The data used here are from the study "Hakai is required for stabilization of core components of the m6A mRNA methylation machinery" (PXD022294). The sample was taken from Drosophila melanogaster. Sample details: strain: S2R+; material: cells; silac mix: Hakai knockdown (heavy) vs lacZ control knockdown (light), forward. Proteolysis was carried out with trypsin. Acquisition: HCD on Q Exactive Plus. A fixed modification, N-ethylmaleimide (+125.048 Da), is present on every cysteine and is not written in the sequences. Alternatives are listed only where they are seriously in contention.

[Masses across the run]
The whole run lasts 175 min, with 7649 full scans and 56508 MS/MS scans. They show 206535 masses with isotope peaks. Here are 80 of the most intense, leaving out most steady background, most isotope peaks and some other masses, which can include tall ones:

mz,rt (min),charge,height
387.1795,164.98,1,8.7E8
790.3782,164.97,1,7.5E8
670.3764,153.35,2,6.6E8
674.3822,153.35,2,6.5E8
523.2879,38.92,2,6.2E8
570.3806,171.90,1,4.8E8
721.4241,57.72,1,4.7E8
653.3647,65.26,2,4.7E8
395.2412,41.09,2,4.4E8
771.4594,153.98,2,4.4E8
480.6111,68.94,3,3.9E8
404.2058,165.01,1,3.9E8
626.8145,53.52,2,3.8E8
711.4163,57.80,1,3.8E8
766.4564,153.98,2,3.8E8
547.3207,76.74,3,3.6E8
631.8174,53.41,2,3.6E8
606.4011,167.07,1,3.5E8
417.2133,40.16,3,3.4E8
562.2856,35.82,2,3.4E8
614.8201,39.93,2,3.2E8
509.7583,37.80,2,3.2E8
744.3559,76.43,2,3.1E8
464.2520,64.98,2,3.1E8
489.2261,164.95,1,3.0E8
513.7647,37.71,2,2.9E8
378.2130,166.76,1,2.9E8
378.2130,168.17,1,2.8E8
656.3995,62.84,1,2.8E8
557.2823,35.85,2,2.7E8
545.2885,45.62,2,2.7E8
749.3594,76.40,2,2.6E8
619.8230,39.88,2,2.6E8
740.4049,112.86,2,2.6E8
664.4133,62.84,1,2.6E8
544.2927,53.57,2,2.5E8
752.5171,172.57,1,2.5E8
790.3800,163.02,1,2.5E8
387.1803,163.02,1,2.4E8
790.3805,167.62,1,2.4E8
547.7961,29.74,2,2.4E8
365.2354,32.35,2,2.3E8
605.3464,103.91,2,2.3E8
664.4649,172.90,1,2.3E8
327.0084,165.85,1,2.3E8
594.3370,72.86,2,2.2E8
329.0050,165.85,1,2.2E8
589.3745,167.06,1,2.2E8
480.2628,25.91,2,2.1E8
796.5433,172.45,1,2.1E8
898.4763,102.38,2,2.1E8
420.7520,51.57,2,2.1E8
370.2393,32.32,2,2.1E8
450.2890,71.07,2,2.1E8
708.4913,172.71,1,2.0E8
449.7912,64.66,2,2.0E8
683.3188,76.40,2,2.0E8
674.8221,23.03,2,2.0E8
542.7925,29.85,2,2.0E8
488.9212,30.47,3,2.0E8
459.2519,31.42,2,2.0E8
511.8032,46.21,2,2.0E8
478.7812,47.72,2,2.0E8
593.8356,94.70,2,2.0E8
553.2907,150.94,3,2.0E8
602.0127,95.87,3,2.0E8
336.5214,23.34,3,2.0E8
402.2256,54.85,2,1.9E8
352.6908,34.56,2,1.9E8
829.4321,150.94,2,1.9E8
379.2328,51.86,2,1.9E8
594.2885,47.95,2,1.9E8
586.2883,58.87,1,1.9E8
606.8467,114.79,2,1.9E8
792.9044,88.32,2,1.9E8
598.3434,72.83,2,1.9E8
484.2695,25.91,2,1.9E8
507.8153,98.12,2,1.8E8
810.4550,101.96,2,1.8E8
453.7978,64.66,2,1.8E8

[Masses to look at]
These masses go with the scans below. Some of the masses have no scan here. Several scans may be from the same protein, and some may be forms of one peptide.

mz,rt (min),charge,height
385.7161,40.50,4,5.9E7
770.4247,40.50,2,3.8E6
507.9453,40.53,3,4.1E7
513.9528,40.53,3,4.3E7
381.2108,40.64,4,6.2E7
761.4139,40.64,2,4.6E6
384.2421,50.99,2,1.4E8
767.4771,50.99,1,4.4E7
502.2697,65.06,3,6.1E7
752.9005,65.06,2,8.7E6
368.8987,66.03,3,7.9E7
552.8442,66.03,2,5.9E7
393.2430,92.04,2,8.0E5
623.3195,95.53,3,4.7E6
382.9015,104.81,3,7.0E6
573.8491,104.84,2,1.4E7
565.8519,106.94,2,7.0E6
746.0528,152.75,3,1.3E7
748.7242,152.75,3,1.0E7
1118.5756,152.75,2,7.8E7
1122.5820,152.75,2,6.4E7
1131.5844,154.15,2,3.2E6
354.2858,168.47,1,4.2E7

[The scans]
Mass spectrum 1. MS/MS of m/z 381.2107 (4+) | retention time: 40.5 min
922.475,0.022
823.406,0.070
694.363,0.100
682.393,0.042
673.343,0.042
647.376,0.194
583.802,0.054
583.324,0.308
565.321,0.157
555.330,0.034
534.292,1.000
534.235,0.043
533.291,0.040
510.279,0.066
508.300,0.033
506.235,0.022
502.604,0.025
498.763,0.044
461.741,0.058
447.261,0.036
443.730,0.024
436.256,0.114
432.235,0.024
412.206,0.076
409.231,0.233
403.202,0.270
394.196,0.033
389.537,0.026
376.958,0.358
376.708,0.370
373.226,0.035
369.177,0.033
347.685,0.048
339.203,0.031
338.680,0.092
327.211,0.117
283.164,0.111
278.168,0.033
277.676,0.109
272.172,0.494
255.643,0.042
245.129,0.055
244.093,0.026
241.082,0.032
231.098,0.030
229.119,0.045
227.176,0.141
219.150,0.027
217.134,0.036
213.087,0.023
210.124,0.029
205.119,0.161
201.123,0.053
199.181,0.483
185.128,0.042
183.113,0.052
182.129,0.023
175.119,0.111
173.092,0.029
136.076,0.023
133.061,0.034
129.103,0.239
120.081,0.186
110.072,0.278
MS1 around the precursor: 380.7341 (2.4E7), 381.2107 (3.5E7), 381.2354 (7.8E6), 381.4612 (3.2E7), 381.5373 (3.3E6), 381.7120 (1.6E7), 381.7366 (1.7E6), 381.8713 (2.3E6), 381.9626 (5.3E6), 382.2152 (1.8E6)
Fragment annotation:
y1: 175.119
y2: 272.172
y3: 409.231
y3++: 205.119
y4: 508.300
y5: 565.321
y5++: 283.164
y6: 694.363
y6++: 347.685
y7: 823.406
y7++: 412.206
y8: 922.475
y8++: 461.741
y10++: 583.802
y10+++: 389.537
y11+++: 432.235
y6-H2O++: 338.680
y7-H2O++: 403.202
b2-H2O: 210.124
b3-NH3: 339.203
b4-NH3: 436.256
b5-NH3: 583.324
b6-NH3: 682.393
b9-H2O++: 498.763
precursor-H2O++++: 376.708
precursor-NH3++++: 376.958
internal VE-CO: 201.123
internal PF-CO: 217.134
internal VE: 229.119
internal PF: 245.129
internal KPF: 373.226
H immonium: 110.072
F immonium: 120.081
ID: QVKPFVEEGVHPR [99%]
Source protein: T-complex protein 1 subunit eta (CCT7, Q9VHL2)

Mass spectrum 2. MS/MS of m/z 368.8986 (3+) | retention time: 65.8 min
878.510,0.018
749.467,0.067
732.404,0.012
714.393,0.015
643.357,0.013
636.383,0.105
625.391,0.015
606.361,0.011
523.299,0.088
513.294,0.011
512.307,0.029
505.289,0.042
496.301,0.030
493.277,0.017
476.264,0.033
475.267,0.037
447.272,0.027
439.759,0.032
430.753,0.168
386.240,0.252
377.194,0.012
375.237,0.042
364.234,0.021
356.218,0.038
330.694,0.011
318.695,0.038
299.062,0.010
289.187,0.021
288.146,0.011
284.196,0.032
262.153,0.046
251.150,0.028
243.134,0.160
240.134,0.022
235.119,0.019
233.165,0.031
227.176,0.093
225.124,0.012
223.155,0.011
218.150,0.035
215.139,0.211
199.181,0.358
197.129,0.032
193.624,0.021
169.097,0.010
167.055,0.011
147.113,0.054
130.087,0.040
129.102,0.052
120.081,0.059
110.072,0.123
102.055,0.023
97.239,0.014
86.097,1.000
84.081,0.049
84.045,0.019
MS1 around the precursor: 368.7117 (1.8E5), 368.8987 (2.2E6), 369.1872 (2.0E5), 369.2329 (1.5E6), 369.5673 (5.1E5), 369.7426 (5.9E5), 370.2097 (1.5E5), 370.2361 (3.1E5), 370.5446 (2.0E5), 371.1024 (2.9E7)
Fragment annotation:
y1: 147.113
y2: 218.150
y3: 289.187
y4: 386.240
y4++: 193.624
y5: 523.299
y5++: 262.153
y6: 636.383
y6++: 318.695
y7: 749.467
y7++: 375.237
y8: 878.510
y8++: 439.759
y9++: 496.301
b2: 227.176
b3: 356.218
y1-H2O: 129.102
y1-NH3: 130.087
y8-H2O++: 430.753
a2: 199.181
internal PA: 169.097
internal LE-CO: 215.139
internal IH-CO: 223.155
internal LE-H2O: 225.124
internal HP: 235.119
internal PAA: 240.134
internal LE: 243.134
internal IH: 251.150
internal IIH: 364.234
internal HPAA: 377.194
internal EIIH: 493.277
E-H2O immonium: 84.045
K-NH3 immonium: 84.081
L/I immonium: 86.097
E immonium: 102.055
H immonium: 110.072
ID: LLEIIHPAAK [99%]
Source protein: T-complex protein 1 subunit eta (CCT7, Q9VHL2)

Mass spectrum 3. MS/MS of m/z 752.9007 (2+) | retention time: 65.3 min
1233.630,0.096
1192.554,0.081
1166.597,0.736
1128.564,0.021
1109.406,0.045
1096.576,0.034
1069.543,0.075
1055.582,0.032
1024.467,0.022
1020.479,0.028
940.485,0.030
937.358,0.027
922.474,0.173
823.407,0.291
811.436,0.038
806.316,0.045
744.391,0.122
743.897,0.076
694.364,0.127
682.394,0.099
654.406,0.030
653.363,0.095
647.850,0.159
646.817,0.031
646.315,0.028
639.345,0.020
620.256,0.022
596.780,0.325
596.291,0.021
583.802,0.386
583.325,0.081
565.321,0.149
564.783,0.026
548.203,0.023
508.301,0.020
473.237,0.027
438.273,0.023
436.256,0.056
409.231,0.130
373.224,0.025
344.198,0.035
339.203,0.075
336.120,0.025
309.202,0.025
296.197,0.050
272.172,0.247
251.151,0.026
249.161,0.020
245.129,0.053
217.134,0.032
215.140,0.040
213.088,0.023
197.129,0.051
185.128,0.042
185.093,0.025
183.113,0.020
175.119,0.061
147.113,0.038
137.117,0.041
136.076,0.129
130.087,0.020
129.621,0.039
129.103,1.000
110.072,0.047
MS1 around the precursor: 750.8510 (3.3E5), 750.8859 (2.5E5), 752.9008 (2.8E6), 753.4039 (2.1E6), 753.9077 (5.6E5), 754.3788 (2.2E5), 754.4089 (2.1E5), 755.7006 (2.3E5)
Compared with scan 1, the neutral mass is about 17.03 Da lighter. Recurring here: scan 1's y2, y3, y4, y5, y6, y7, y8 and y10++.
Fragment annotation:
y1: 175.119
y2: 272.172
y3: 409.231
y4: 508.301
y5: 565.321
y6: 694.364
y7: 823.407
y8: 922.474
y9: 1069.543
y10: 1166.597
y10++: 583.802
y11++: 647.850
b3: 339.203
b4: 436.256
b5: 583.325
b6: 682.394
b7: 811.436
b8: 940.485
b10: 1096.576
b11: 1233.630
a2: 183.113
precursor-H2O++: 743.897
precursor-NH3++: 744.391
internal PF-CO: 217.134
internal PF: 245.129
internal PFV: 344.198
internal KPF: 373.224
internal PFVE: 473.237
H immonium: 110.072
ID: [-17.0265]-QVKPFVEEGVHPR [99%]
Source protein: T-complex protein 1 subunit eta (CCT7, Q9VHL2)

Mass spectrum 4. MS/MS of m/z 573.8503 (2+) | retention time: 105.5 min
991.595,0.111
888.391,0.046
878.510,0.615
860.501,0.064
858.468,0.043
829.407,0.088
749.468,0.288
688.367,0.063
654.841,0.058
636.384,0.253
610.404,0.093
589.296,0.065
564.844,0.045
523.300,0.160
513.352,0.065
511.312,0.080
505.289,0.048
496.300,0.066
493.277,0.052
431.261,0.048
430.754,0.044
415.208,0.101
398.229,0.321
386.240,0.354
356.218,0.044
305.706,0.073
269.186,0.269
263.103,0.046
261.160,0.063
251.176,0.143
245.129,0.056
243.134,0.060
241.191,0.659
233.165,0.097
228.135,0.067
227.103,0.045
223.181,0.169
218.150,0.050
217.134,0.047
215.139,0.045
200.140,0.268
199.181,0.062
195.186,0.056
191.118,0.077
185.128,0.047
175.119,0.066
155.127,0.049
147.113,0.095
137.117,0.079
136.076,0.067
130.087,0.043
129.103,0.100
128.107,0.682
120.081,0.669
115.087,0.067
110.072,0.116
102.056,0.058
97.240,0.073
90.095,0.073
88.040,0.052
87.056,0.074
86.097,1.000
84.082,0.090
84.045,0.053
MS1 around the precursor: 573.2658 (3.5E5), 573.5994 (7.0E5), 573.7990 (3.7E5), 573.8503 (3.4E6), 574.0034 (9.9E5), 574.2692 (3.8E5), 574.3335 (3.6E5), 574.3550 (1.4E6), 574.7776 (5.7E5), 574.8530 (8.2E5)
Relative to scan 2, the neutral mass is about 42.01 Da heavier. The peaks in common include scan 2's y1, y2, y4, y5, y6, y7, y8 and y9++. Moved by the same mass: scan 2's b2 to 269.186, b3 to 398.229.
Fragment annotation:
y1: 147.113
y2: 218.150
y4: 386.240
y5: 523.300
y6: 636.384
y7: 749.468
y8: 878.510
y9: 991.595
y9++: 496.300
b2: 269.186
b3: 398.229
b4: 511.312
y1-H2O: 129.103
y1-NH3: 130.087
y2-H2O: 200.140
y8-H2O: 860.501
y8-H2O++: 430.754
b2-H2O: 251.176
a1: 128.107
a2: 241.191
precursor-H2O++: 564.844
internal LE-CO: 215.139
internal LE: 243.134
internal LEI: 356.218
internal EIIH: 493.277
E-H2O immonium: 84.045
K-NH3 immonium: 84.082
L/I immonium: 86.097
E immonium: 102.056
H immonium: 110.072
ID: [+42.0106]-LLEIIHPAAK [85%]
Source protein: T-complex protein 1 subunit eta (CCT7, Q9VHL2)

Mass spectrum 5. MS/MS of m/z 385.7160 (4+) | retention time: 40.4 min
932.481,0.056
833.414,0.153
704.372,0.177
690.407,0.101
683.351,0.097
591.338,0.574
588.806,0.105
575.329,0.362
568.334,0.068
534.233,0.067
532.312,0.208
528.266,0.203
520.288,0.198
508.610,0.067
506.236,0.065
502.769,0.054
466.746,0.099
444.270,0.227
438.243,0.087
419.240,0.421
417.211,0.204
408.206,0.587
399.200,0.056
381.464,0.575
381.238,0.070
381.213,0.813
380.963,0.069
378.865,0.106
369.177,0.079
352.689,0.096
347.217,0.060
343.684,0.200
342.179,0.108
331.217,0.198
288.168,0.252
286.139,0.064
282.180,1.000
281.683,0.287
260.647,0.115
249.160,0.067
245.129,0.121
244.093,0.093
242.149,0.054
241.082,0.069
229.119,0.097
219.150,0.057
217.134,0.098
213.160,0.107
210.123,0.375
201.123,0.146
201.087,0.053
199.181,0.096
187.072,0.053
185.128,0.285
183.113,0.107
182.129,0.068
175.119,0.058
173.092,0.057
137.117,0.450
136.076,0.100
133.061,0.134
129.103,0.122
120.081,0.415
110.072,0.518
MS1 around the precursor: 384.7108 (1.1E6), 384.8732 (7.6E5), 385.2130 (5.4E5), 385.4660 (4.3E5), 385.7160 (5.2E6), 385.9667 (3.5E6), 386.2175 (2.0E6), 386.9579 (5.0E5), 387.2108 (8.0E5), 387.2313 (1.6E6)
Fragment annotation:
y1: 185.128
y2: 282.180
y3: 419.240
y3++: 210.123
y5: 575.329
y5++: 288.168
y6: 704.372
y6++: 352.689
y7: 833.414
y7++: 417.211
y8: 932.481
y8++: 466.746
y10++: 588.806
y11+++: 438.243
y6-H2O++: 343.684
y7-H2O++: 408.206
b3-NH3: 347.217
b4-NH3: 444.270
b5-NH3: 591.338
b6-NH3: 690.407
b9-H2O++: 502.769
precursor-H2O++++: 381.213
precursor-NH3++++: 381.464
internal EG: 187.072
internal VE-CO: 201.123
internal PF-CO: 217.134
internal VE: 229.119
internal PF: 245.129
internal EGV: 286.139
internal K[+8.0142]PF: 381.238
H immonium: 110.072
F immonium: 120.081
ID: QVK[+8.0142]PFVEEGVHPR[+10.0083] [99%]
Source protein: T-complex protein 1 subunit eta (CCT7, Q9VHL2)

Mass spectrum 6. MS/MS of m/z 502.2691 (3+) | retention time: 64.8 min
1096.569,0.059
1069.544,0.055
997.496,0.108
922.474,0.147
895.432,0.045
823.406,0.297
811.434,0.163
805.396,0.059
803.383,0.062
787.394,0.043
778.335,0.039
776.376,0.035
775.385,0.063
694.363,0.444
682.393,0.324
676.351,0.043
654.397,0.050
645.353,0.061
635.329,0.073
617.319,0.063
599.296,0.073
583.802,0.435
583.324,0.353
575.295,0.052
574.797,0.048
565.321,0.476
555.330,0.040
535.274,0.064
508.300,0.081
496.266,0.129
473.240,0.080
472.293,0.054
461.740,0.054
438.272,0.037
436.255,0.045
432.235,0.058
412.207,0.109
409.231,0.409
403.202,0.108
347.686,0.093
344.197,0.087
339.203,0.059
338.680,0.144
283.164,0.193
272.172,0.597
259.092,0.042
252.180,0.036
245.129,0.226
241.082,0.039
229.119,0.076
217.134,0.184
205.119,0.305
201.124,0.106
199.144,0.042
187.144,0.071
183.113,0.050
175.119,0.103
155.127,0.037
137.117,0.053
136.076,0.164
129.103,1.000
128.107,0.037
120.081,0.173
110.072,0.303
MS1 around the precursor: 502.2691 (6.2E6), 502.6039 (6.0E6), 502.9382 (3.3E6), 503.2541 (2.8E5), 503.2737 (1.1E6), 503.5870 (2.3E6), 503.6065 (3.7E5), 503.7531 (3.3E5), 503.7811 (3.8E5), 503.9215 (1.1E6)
Same neutral mass as scan 3, in a different charge state and at about the same time. Shared peaks include scan 3's y3, y4, y5, y6, y7, y8, y9 and y10++.
Fragment annotation:
y1: 175.119
y2: 272.172
y3: 409.231
y3++: 205.119
y4: 508.300
y5: 565.321
y5++: 283.164
y6: 694.363
y6++: 347.686
y7: 823.406
y7++: 412.207
y8: 922.474
y8++: 461.740
y9: 1069.544
y9++: 535.274
y10++: 583.802
y11+++: 432.235
b3: 339.203
b4: 436.255
b5: 583.324
b6: 682.393
b7: 811.434
b9: 997.496
b10: 1096.569
b11++: 617.319
y6-H2O: 676.351
y6-H2O++: 338.680
y7-H2O: 805.396
y7-H2O++: 403.202
y10-H2O++: 574.797
y10-NH3++: 575.295
a2: 183.113
a5: 555.330
a6: 654.397
precursor-H2O+++: 496.266
internal VE-CO: 201.124
internal PF-CO: 217.134
internal VE: 229.119
internal EE-H2O: 241.082
internal PF: 245.129
internal EE: 259.092
internal PFV: 344.197
internal VKPF: 472.293
internal PFVE: 473.240
H immonium: 110.072
F immonium: 120.081
ID: [-17.0265]-QVKPFVEEGVHPR [99%]
Source protein: T-complex protein 1 subunit eta (CCT7, Q9VHL2)

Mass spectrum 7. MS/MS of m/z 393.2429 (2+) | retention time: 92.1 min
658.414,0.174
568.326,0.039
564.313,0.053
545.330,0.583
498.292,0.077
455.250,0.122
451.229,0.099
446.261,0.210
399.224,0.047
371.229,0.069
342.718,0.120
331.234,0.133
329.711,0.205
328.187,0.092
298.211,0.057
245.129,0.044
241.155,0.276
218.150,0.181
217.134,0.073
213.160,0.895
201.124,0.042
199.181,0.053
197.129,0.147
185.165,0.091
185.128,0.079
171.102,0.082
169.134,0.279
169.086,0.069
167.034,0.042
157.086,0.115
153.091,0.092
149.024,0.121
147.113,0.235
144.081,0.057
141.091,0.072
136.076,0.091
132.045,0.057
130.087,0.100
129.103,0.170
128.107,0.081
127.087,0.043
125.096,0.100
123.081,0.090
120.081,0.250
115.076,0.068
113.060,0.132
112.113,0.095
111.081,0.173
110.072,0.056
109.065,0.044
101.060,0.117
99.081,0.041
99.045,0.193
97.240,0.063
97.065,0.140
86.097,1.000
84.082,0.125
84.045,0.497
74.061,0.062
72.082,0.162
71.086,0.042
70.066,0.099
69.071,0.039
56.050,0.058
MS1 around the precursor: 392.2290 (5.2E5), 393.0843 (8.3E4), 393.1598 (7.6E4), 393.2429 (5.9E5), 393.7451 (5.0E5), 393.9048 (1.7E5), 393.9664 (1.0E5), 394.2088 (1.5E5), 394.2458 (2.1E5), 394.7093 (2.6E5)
Fragment annotation:
y1: 147.113
y2: 218.150
y3: 331.234
y4: 446.261
y5: 545.330
y6: 658.414
y6++: 329.711
b2: 241.155
b4: 455.250
y1-H2O: 129.103
y1-NH3: 130.087
y2-NH3: 201.124
a2: 213.160
internal IA: 185.128
internal LVD: 328.187
internal VDIA: 399.224
V immonium: 72.082
T immonium: 74.061
K-NH3 immonium: 84.082
L/I immonium: 86.097
ID: [+26.0157]-TLVDIAK [80%]
Source protein: T-complex protein 1 subunit eta (CCT7, Q9VHL2), if the peptide is right

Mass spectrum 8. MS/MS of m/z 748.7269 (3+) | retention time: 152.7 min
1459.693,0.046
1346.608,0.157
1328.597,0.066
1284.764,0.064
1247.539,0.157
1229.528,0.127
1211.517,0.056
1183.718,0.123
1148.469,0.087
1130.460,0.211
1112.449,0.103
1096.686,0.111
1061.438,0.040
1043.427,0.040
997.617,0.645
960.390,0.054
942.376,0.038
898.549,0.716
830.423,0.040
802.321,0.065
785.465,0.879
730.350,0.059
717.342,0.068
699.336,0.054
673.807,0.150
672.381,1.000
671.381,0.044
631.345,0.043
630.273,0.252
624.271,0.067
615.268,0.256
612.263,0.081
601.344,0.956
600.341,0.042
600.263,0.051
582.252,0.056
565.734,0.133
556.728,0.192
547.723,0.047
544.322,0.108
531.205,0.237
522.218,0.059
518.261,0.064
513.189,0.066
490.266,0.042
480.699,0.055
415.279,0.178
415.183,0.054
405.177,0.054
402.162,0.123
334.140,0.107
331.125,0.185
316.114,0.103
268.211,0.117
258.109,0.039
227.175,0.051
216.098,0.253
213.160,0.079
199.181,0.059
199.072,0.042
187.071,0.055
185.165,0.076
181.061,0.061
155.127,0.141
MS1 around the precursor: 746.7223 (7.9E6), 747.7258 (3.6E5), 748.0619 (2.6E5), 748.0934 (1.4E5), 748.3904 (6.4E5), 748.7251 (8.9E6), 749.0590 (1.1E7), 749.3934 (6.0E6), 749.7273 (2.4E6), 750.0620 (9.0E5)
Fragment annotation:
y1: 155.127
y2: 268.211
y3: 415.279
y4: 544.322
y5: 601.344
y6: 672.381
y7: 785.465
y8: 898.549
y9: 997.617
y10: 1096.686
y11: 1183.718
y12: 1284.764
b2: 216.098
b3: 331.125
b4: 402.162
b5: 531.205
b6: 630.273
b8: 802.321
b10: 960.390
b11: 1061.438
b12: 1148.469
b13: 1247.539
b14: 1346.608
b15: 1459.693
b2-NH3: 199.072
b5-H2O: 513.189
b6-H2O: 612.263
b10-H2O: 942.376
b11-H2O: 1043.427
b12-H2O: 1130.460
b13-H2O: 1229.528
b14-H2O: 1328.597
internal VL-CO: 185.165
internal DA: 187.071
internal LL-CO: 199.181
internal VL: 213.160
internal LL: 227.175
internal AGE: 258.109
internal DAE: 316.114
internal GEF: 334.140
internal AGEF: 405.177
internal DAEV: 415.183
ID: SQDAEVGDGTTSVVLLAGEFLK[+8.0142] [99%]
Source protein: T-complex protein 1 subunit eta (CCT7, Q9VHL2)

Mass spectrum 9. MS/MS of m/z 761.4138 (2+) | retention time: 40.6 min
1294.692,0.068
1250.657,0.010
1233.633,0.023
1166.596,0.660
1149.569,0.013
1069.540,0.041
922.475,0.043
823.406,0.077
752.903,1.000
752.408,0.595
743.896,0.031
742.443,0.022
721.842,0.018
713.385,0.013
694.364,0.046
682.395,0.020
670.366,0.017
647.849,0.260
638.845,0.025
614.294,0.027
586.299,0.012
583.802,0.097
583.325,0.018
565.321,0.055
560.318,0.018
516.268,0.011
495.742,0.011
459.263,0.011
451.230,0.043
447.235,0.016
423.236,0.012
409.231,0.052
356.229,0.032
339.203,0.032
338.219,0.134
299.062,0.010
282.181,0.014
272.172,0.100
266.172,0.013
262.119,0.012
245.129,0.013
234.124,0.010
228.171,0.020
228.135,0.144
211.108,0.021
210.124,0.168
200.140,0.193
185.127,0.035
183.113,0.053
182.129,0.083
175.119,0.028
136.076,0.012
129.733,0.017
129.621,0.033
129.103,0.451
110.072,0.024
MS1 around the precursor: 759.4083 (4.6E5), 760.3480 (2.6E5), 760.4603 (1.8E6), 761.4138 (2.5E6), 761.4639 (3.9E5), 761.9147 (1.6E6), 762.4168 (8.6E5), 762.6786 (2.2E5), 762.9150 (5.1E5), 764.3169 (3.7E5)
Same neutral mass as scan 1, in a different charge state and at about the same time. Shared peaks include that scan's y1, y2, y3, y5, y6, y7, y8 and y10++.
Fragment annotation:
y1: 175.119
y2: 272.172
y3: 409.231
y5: 565.321
y6: 694.364
y7: 823.406
y8: 922.475
y9: 1069.540
y10: 1166.596
y10++: 583.802
y11: 1294.692
y11++: 647.849
b2: 228.135
b3: 356.229
b11: 1250.657
y10-NH3: 1149.569
y11-H2O++: 638.845
b2-H2O: 210.124
b2-NH3: 211.108
b3-H2O: 338.219
b3-NH3: 339.203
b5-NH3: 583.325
b6-NH3: 682.395
b11-NH3: 1233.633
a2: 200.140
precursor-H2O++: 752.408
precursor-NH3++: 752.903
internal VK: 228.171
internal PF: 245.129
H immonium: 110.072
ID: QVKPFVEEGVHPR [99%]
Source protein: T-complex protein 1 subunit eta (CCT7, Q9VHL2)

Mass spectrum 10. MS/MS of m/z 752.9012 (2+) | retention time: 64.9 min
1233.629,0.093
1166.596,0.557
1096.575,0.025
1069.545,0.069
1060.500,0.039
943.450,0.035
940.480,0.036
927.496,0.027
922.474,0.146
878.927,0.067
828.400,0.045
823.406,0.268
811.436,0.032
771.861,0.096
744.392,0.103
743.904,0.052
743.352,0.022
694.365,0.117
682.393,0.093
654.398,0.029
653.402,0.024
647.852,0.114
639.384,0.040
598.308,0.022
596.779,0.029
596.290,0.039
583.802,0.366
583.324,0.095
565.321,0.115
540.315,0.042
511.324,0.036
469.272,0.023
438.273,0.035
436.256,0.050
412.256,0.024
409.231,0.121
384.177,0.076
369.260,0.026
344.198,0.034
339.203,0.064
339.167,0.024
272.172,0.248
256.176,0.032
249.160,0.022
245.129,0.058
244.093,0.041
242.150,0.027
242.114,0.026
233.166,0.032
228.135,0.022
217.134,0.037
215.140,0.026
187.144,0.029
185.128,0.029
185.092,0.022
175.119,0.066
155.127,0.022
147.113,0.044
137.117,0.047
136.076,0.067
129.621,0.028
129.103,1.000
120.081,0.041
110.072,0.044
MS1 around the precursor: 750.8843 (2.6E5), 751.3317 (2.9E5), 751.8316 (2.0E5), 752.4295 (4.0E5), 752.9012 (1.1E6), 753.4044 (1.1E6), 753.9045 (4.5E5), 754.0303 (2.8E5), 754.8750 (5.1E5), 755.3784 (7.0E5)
The same precursor as scan 3 and at about the same time. Shared peaks include that scan's y5, y6, y7, y8, y9, y10, y10++ and y11++.
Fragment annotation:
y1: 175.119
y2: 272.172
y3: 409.231
y5: 565.321
y6: 694.365
y7: 823.406
y8: 922.474
y9: 1069.545
y10: 1166.596
y10++: 583.802
y11++: 647.852
b3: 339.203
b4: 436.256
b5: 583.324
b6: 682.393
b7: 811.436
b8: 940.480
b10: 1096.575
b11: 1233.629
a6: 654.398
precursor-NH3++: 744.392
internal PF-CO: 217.134
internal PF: 245.129
internal PFV: 344.198
H immonium: 110.072
F immonium: 120.081
ID: [-17.0265]-QVKPFVEEGVHPR [99%]
Source protein: T-complex protein 1 subunit eta (CCT7, Q9VHL2)

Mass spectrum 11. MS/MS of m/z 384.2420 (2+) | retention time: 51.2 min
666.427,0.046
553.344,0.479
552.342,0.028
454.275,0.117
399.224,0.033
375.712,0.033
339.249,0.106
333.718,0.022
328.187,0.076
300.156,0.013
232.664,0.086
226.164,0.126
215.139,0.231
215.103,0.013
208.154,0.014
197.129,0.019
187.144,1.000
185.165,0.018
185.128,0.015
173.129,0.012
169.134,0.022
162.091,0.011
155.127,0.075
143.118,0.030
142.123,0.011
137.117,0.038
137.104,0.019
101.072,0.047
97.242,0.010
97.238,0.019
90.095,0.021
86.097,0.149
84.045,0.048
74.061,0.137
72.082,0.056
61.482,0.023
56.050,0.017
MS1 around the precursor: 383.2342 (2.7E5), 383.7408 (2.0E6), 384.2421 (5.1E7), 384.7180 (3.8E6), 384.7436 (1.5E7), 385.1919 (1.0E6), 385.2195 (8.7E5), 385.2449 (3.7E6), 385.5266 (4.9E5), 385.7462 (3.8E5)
Fragment annotation:
y1: 155.127
y2: 226.164
y3: 339.249
y4: 454.275
y5: 553.344
y6: 666.427
y6++: 333.718
b2: 215.139
y1-H2O: 137.117
y2-H2O: 208.154
b2-H2O: 197.129
a1: 74.061
a2: 187.144
internal IA: 185.128
internal VD: 215.103
internal DIA: 300.156
internal LVD: 328.187
internal VDIA: 399.224
V immonium: 72.082
L/I immonium: 86.097
ID: TLVDIAK[+8.0142] [99%]
Source protein: T-complex protein 1 subunit eta (CCT7, Q9VHL2)

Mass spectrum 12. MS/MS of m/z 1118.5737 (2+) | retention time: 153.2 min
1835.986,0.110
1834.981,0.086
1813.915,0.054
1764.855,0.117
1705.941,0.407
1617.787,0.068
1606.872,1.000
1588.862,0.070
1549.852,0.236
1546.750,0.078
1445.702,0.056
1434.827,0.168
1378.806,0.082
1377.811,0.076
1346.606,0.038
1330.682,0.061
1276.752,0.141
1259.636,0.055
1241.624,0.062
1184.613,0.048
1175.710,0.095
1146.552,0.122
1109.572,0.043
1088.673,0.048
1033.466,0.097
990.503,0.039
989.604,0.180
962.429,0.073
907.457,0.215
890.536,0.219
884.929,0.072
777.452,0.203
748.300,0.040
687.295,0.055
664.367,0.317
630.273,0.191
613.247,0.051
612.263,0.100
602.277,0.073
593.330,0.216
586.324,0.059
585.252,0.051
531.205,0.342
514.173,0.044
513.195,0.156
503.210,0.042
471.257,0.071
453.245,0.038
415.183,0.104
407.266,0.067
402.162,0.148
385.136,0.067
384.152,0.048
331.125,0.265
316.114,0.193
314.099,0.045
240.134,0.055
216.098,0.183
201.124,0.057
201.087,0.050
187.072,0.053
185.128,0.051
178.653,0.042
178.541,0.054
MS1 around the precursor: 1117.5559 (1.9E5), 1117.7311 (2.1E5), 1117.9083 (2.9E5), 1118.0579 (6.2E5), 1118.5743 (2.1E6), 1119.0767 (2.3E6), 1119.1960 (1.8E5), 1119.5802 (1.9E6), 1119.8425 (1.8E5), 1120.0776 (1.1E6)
Against scan 8, the neutral mass is about 8.03 Da lighter. The peaks in common include that scan's b2, b3, b4, b5, b6 and b14. Shifted by that mass: scan 8's y5 to 593.330, y6 to 664.367, y7 to 777.452, y8 to 890.536, y9 to 989.604.
Fragment annotation:
y3: 407.266
y5: 593.330
y6: 664.367
y7: 777.452
y8: 890.536
y9: 989.604
y10: 1088.673
y11: 1175.710
y12: 1276.752
y13: 1377.811
y14: 1434.827
y15: 1549.852
y16: 1606.872
y17: 1705.941
y18: 1834.981
b2: 216.098
b3: 331.125
b4: 402.162
b5: 531.205
b6: 630.273
b7: 687.295
b14: 1346.606
y16-H2O: 1588.862
b3-NH3: 314.099
b4-H2O: 384.152
b4-NH3: 385.136
b5-H2O: 513.195
b5-NH3: 514.173
b6-H2O: 612.263
b6-NH3: 613.247
a5: 503.210
a6: 602.277
precursor-H2O++: 1109.572
internal LA: 185.128
internal DA: 187.072
internal AE: 201.087
internal DAE: 316.114
internal DAEV: 415.183
y13 M+1: 1378.806
y18 M+1: 1835.986
ID: SQDAEVGDGTTSVVLLAGEFLK [99%]
Source protein: T-complex protein 1 subunit eta (CCT7, Q9VHL2)

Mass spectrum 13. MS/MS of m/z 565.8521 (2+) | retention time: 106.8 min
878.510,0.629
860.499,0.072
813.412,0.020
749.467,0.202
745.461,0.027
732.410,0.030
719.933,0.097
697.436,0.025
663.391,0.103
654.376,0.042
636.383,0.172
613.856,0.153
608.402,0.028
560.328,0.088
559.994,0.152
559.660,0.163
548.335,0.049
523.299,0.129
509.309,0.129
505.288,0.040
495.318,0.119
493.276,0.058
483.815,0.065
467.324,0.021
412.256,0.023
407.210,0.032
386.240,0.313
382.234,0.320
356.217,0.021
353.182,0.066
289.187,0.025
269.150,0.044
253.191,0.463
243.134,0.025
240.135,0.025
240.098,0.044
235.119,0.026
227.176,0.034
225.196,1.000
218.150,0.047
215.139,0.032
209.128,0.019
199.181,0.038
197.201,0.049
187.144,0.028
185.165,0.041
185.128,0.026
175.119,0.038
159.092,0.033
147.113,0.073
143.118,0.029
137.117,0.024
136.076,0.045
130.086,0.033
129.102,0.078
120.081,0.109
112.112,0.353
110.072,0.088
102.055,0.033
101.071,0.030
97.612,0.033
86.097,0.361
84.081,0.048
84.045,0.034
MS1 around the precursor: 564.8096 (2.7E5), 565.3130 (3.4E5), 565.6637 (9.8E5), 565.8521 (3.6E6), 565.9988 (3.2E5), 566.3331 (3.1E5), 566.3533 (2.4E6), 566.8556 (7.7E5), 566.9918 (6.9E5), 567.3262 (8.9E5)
Fragment annotation:
y1: 147.113
y2: 218.150
y3: 289.187
y4: 386.240
y5: 523.299
y6: 636.383
y7: 749.467
y8: 878.510
b2: 253.191
b3: 382.234
b4: 495.318
b5: 608.402
b6: 745.461
y1-H2O: 129.102
y1-NH3: 130.086
y8-H2O: 860.499
a1: 112.112
a2: 225.196
a4: 467.324
internal II-CO: 199.181
internal LE-CO: 215.139
internal II: 227.176
internal HP: 235.119
internal PAA: 240.135
internal LE: 243.134
internal LEI: 356.217
internal EIIH: 493.276
E-H2O immonium: 84.045
K-NH3 immonium: 84.081
L/I immonium: 86.097
E immonium: 102.055
H immonium: 110.072
ID: [+26.0157]-LLEIIHPAAK [40%]
Source protein: T-complex protein 1 subunit eta (CCT7, Q9VHL2), if the peptide is right

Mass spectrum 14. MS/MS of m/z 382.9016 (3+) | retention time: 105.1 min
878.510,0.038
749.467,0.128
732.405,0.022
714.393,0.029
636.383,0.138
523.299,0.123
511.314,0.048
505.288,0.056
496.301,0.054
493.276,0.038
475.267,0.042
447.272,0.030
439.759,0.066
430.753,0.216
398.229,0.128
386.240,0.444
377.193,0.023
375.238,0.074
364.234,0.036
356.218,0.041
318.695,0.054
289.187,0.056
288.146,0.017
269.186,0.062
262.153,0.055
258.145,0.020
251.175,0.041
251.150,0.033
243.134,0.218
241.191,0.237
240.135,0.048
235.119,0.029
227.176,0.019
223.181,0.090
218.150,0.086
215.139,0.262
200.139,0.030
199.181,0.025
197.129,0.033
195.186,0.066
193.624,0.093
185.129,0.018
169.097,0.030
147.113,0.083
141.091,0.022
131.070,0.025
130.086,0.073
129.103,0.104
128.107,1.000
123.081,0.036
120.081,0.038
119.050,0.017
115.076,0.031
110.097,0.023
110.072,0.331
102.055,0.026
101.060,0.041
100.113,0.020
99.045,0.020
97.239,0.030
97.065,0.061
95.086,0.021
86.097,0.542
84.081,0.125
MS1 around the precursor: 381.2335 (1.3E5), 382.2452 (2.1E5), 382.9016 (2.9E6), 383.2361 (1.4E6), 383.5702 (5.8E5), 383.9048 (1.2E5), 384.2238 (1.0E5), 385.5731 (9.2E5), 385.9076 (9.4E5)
Same neutral mass as scan 4, at another charge and at about the same time. The peaks in common include scan 4's y1, y2, y4, y5, y6, y7, y8 and y9++.
Fragment annotation:
y1: 147.113
y2: 218.150
y3: 289.187
y4: 386.240
y4++: 193.624
y5: 523.299
y5++: 262.153
y6: 636.383
y6++: 318.695
y7: 749.467
y7++: 375.238
y8: 878.510
y8++: 439.759
y9++: 496.301
b2: 269.186
b3: 398.229
b4: 511.314
y1-H2O: 129.103
y1-NH3: 130.086
y2-H2O: 200.139
y8-H2O++: 430.753
b2-H2O: 251.175
a1: 128.107
a2: 241.191
internal PA: 169.097
internal II-CO: 199.181
internal LE-CO: 215.139
internal II: 227.176
internal HP: 235.119
internal PAA: 240.135
internal LE: 243.134
internal IH: 251.150
internal LEI: 356.218
internal IIH: 364.234
internal HPAA: 377.193
internal EIIH: 493.276
K-NH3 immonium: 84.081
L/I immonium: 86.097
E immonium: 102.055
H immonium: 110.072
ID: [+42.0106]-LLEIIHPAAK [90%]
Source protein: T-complex protein 1 subunit eta (CCT7, Q9VHL2)

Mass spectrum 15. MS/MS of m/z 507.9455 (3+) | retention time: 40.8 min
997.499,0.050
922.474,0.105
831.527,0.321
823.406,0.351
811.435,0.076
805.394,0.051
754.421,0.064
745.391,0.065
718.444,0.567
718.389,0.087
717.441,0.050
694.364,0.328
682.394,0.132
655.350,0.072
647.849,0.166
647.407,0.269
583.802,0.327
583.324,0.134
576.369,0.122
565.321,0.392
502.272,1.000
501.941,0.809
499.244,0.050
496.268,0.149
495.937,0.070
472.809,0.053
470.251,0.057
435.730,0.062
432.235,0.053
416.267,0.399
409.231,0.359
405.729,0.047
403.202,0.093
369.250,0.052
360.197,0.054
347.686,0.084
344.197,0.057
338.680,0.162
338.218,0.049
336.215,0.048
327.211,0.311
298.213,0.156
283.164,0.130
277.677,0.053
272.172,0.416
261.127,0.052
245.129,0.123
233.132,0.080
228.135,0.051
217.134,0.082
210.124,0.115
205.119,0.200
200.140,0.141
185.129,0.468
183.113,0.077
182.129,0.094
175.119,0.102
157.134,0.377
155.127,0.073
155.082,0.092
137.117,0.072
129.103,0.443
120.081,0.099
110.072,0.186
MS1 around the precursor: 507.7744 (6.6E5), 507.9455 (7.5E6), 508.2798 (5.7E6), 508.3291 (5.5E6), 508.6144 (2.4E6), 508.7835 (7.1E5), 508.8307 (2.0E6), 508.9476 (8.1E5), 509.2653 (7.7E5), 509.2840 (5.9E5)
Same neutral mass as scan 1, at another charge and at about the same time. Recurring here: that scan's y5, y5++, y6, y6++, y7, y8, y10++ and y11+++.
Fragment annotation:
y1: 175.119
y2: 272.172
y3: 409.231
y3++: 205.119
y5: 565.321
y5++: 283.164
y6: 694.364
y6++: 347.686
y7: 823.406
y8: 922.474
y10++: 583.802
y11++: 647.849
y11+++: 432.235
b2: 228.135
y6-H2O++: 338.680
y7-H2O: 805.394
y7-H2O++: 403.202
b2-H2O: 210.124
b3-H2O: 338.218
b5-NH3: 583.324
b6-NH3: 682.394
b7-NH3: 811.435
b7-H2O++: 405.729
b8-H2O++: 470.251
b9-NH3: 997.499
a2: 200.140
precursor-H2O+++: 501.941
precursor-NH3+++: 502.272
internal PF-CO: 217.134
internal PF: 245.129
internal PFV: 344.197
H immonium: 110.072
F immonium: 120.081
ID: QVKPFVEEGVHPR [99%]
Source protein: T-complex protein 1 subunit eta (CCT7, Q9VHL2)

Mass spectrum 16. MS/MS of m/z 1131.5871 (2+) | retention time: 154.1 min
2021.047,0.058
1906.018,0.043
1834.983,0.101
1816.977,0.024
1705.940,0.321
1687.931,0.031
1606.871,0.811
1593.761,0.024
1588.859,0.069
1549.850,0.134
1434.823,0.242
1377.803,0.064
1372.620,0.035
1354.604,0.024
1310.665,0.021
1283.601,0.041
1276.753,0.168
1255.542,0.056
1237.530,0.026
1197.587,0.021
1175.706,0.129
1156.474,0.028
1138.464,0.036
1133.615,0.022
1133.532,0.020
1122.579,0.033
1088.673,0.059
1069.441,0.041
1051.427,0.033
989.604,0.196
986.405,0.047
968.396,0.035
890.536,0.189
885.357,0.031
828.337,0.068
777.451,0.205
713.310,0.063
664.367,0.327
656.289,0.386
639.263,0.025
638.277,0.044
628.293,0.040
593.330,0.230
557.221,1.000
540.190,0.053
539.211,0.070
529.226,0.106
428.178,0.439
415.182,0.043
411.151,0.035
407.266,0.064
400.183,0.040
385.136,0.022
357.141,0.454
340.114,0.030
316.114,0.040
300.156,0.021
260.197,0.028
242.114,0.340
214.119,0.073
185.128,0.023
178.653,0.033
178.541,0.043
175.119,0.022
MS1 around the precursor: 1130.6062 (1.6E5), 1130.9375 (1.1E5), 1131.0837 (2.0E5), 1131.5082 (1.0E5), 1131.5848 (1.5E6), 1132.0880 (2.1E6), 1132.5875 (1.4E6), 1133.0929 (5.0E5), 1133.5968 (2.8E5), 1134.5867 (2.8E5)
Fragment annotation:
y2: 260.197
y3: 407.266
y5: 593.330
y6: 664.367
y7: 777.451
y8: 890.536
y9: 989.604
y10: 1088.673
y11: 1175.706
y12: 1276.753
y13: 1377.803
y14: 1434.823
y15: 1549.850
y16: 1606.871
y17: 1705.940
y18: 1834.983
y19: 1906.018
y20: 2021.047
b2: 242.114
b3: 357.141
b4: 428.178
b5: 557.221
b6: 656.289
b7: 713.310
b8: 828.337
b9: 885.357
b10: 986.405
b14: 1372.620
y16-H2O: 1588.859
y17-H2O: 1687.931
y18-H2O: 1816.977
b3-NH3: 340.114
b4-NH3: 411.151
b5-H2O: 539.211
b5-NH3: 540.190
b6-H2O: 638.277
b6-NH3: 639.263
b10-H2O: 968.396
b11-H2O: 1069.441
b12-H2O: 1156.474
b13-H2O: 1255.542
b14-H2O: 1354.604
a2: 214.119
a4: 400.183
a5: 529.226
a6: 628.293
precursor-H2O++: 1122.579
internal LA: 185.128
internal AEV: 300.156
internal DAE: 316.114
internal DAEV: 415.182
ID: [+26.0157]-SQDAEVGDGTTSVVLLAGEFLK [45%]
Source protein: T-complex protein 1 subunit eta (CCT7, Q9VHL2), if the peptide is right

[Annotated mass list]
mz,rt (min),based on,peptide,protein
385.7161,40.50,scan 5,QVK[+8.0142]PFVEEGVHPR[+10.0083],CCT7
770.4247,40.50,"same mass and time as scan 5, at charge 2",QVK[+8.0142]PFVEEGVHPR[+10.0083],CCT7
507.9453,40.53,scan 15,QVKPFVEEGVHPR,CCT7
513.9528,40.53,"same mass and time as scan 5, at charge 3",QVK[+8.0142]PFVEEGVHPR[+10.0083],CCT7
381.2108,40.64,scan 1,QVKPFVEEGVHPR,CCT7
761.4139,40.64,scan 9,QVKPFVEEGVHPR,CCT7
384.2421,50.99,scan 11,TLVDIAK[+8.0142],CCT7
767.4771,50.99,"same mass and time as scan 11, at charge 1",TLVDIAK[+8.0142],CCT7
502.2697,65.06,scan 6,[-17.0265]-QVKPFVEEGVHPR,CCT7
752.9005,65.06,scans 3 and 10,[-17.0265]-QVKPFVEEGVHPR,CCT7
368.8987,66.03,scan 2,LLEIIHPAAK,CCT7
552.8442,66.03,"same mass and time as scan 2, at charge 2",LLEIIHPAAK,CCT7
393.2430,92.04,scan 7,[+26.0157]-TLVDIAK (uncertain),"CCT7, if the peptide is right"
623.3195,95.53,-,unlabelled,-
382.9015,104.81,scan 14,[+42.0106]-LLEIIHPAAK,CCT7
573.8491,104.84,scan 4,[+42.0106]-LLEIIHPAAK,CCT7
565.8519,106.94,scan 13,[+26.0157]-LLEIIHPAAK (only a guess),"CCT7, if the peptide is right"
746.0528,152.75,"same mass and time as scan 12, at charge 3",SQDAEVGDGTTSVVLLAGEFLK,CCT7
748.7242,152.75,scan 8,SQDAEVGDGTTSVVLLAGEFLK[+8.0142],CCT7
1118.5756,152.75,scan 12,SQDAEVGDGTTSVVLLAGEFLK,CCT7
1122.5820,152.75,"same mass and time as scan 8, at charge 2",SQDAEVGDGTTSVVLLAGEFLK[+8.0142],CCT7
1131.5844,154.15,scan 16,[+26.0157]-SQDAEVGDGTTSVVLLAGEFLK (only a guess),"CCT7, if the peptide is right"
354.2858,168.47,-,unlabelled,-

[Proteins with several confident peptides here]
- Scans 1, 2, 3, 4, 5, 6, 8, 9, 10, 11, 12, 14 and 15: 4 peptides of T-complex protein 1 subunit eta (CCT7, Q9VHL2). These scans cover residues 67-118 of its 544 residues. Scans 7, 13 and 16 may belong here too.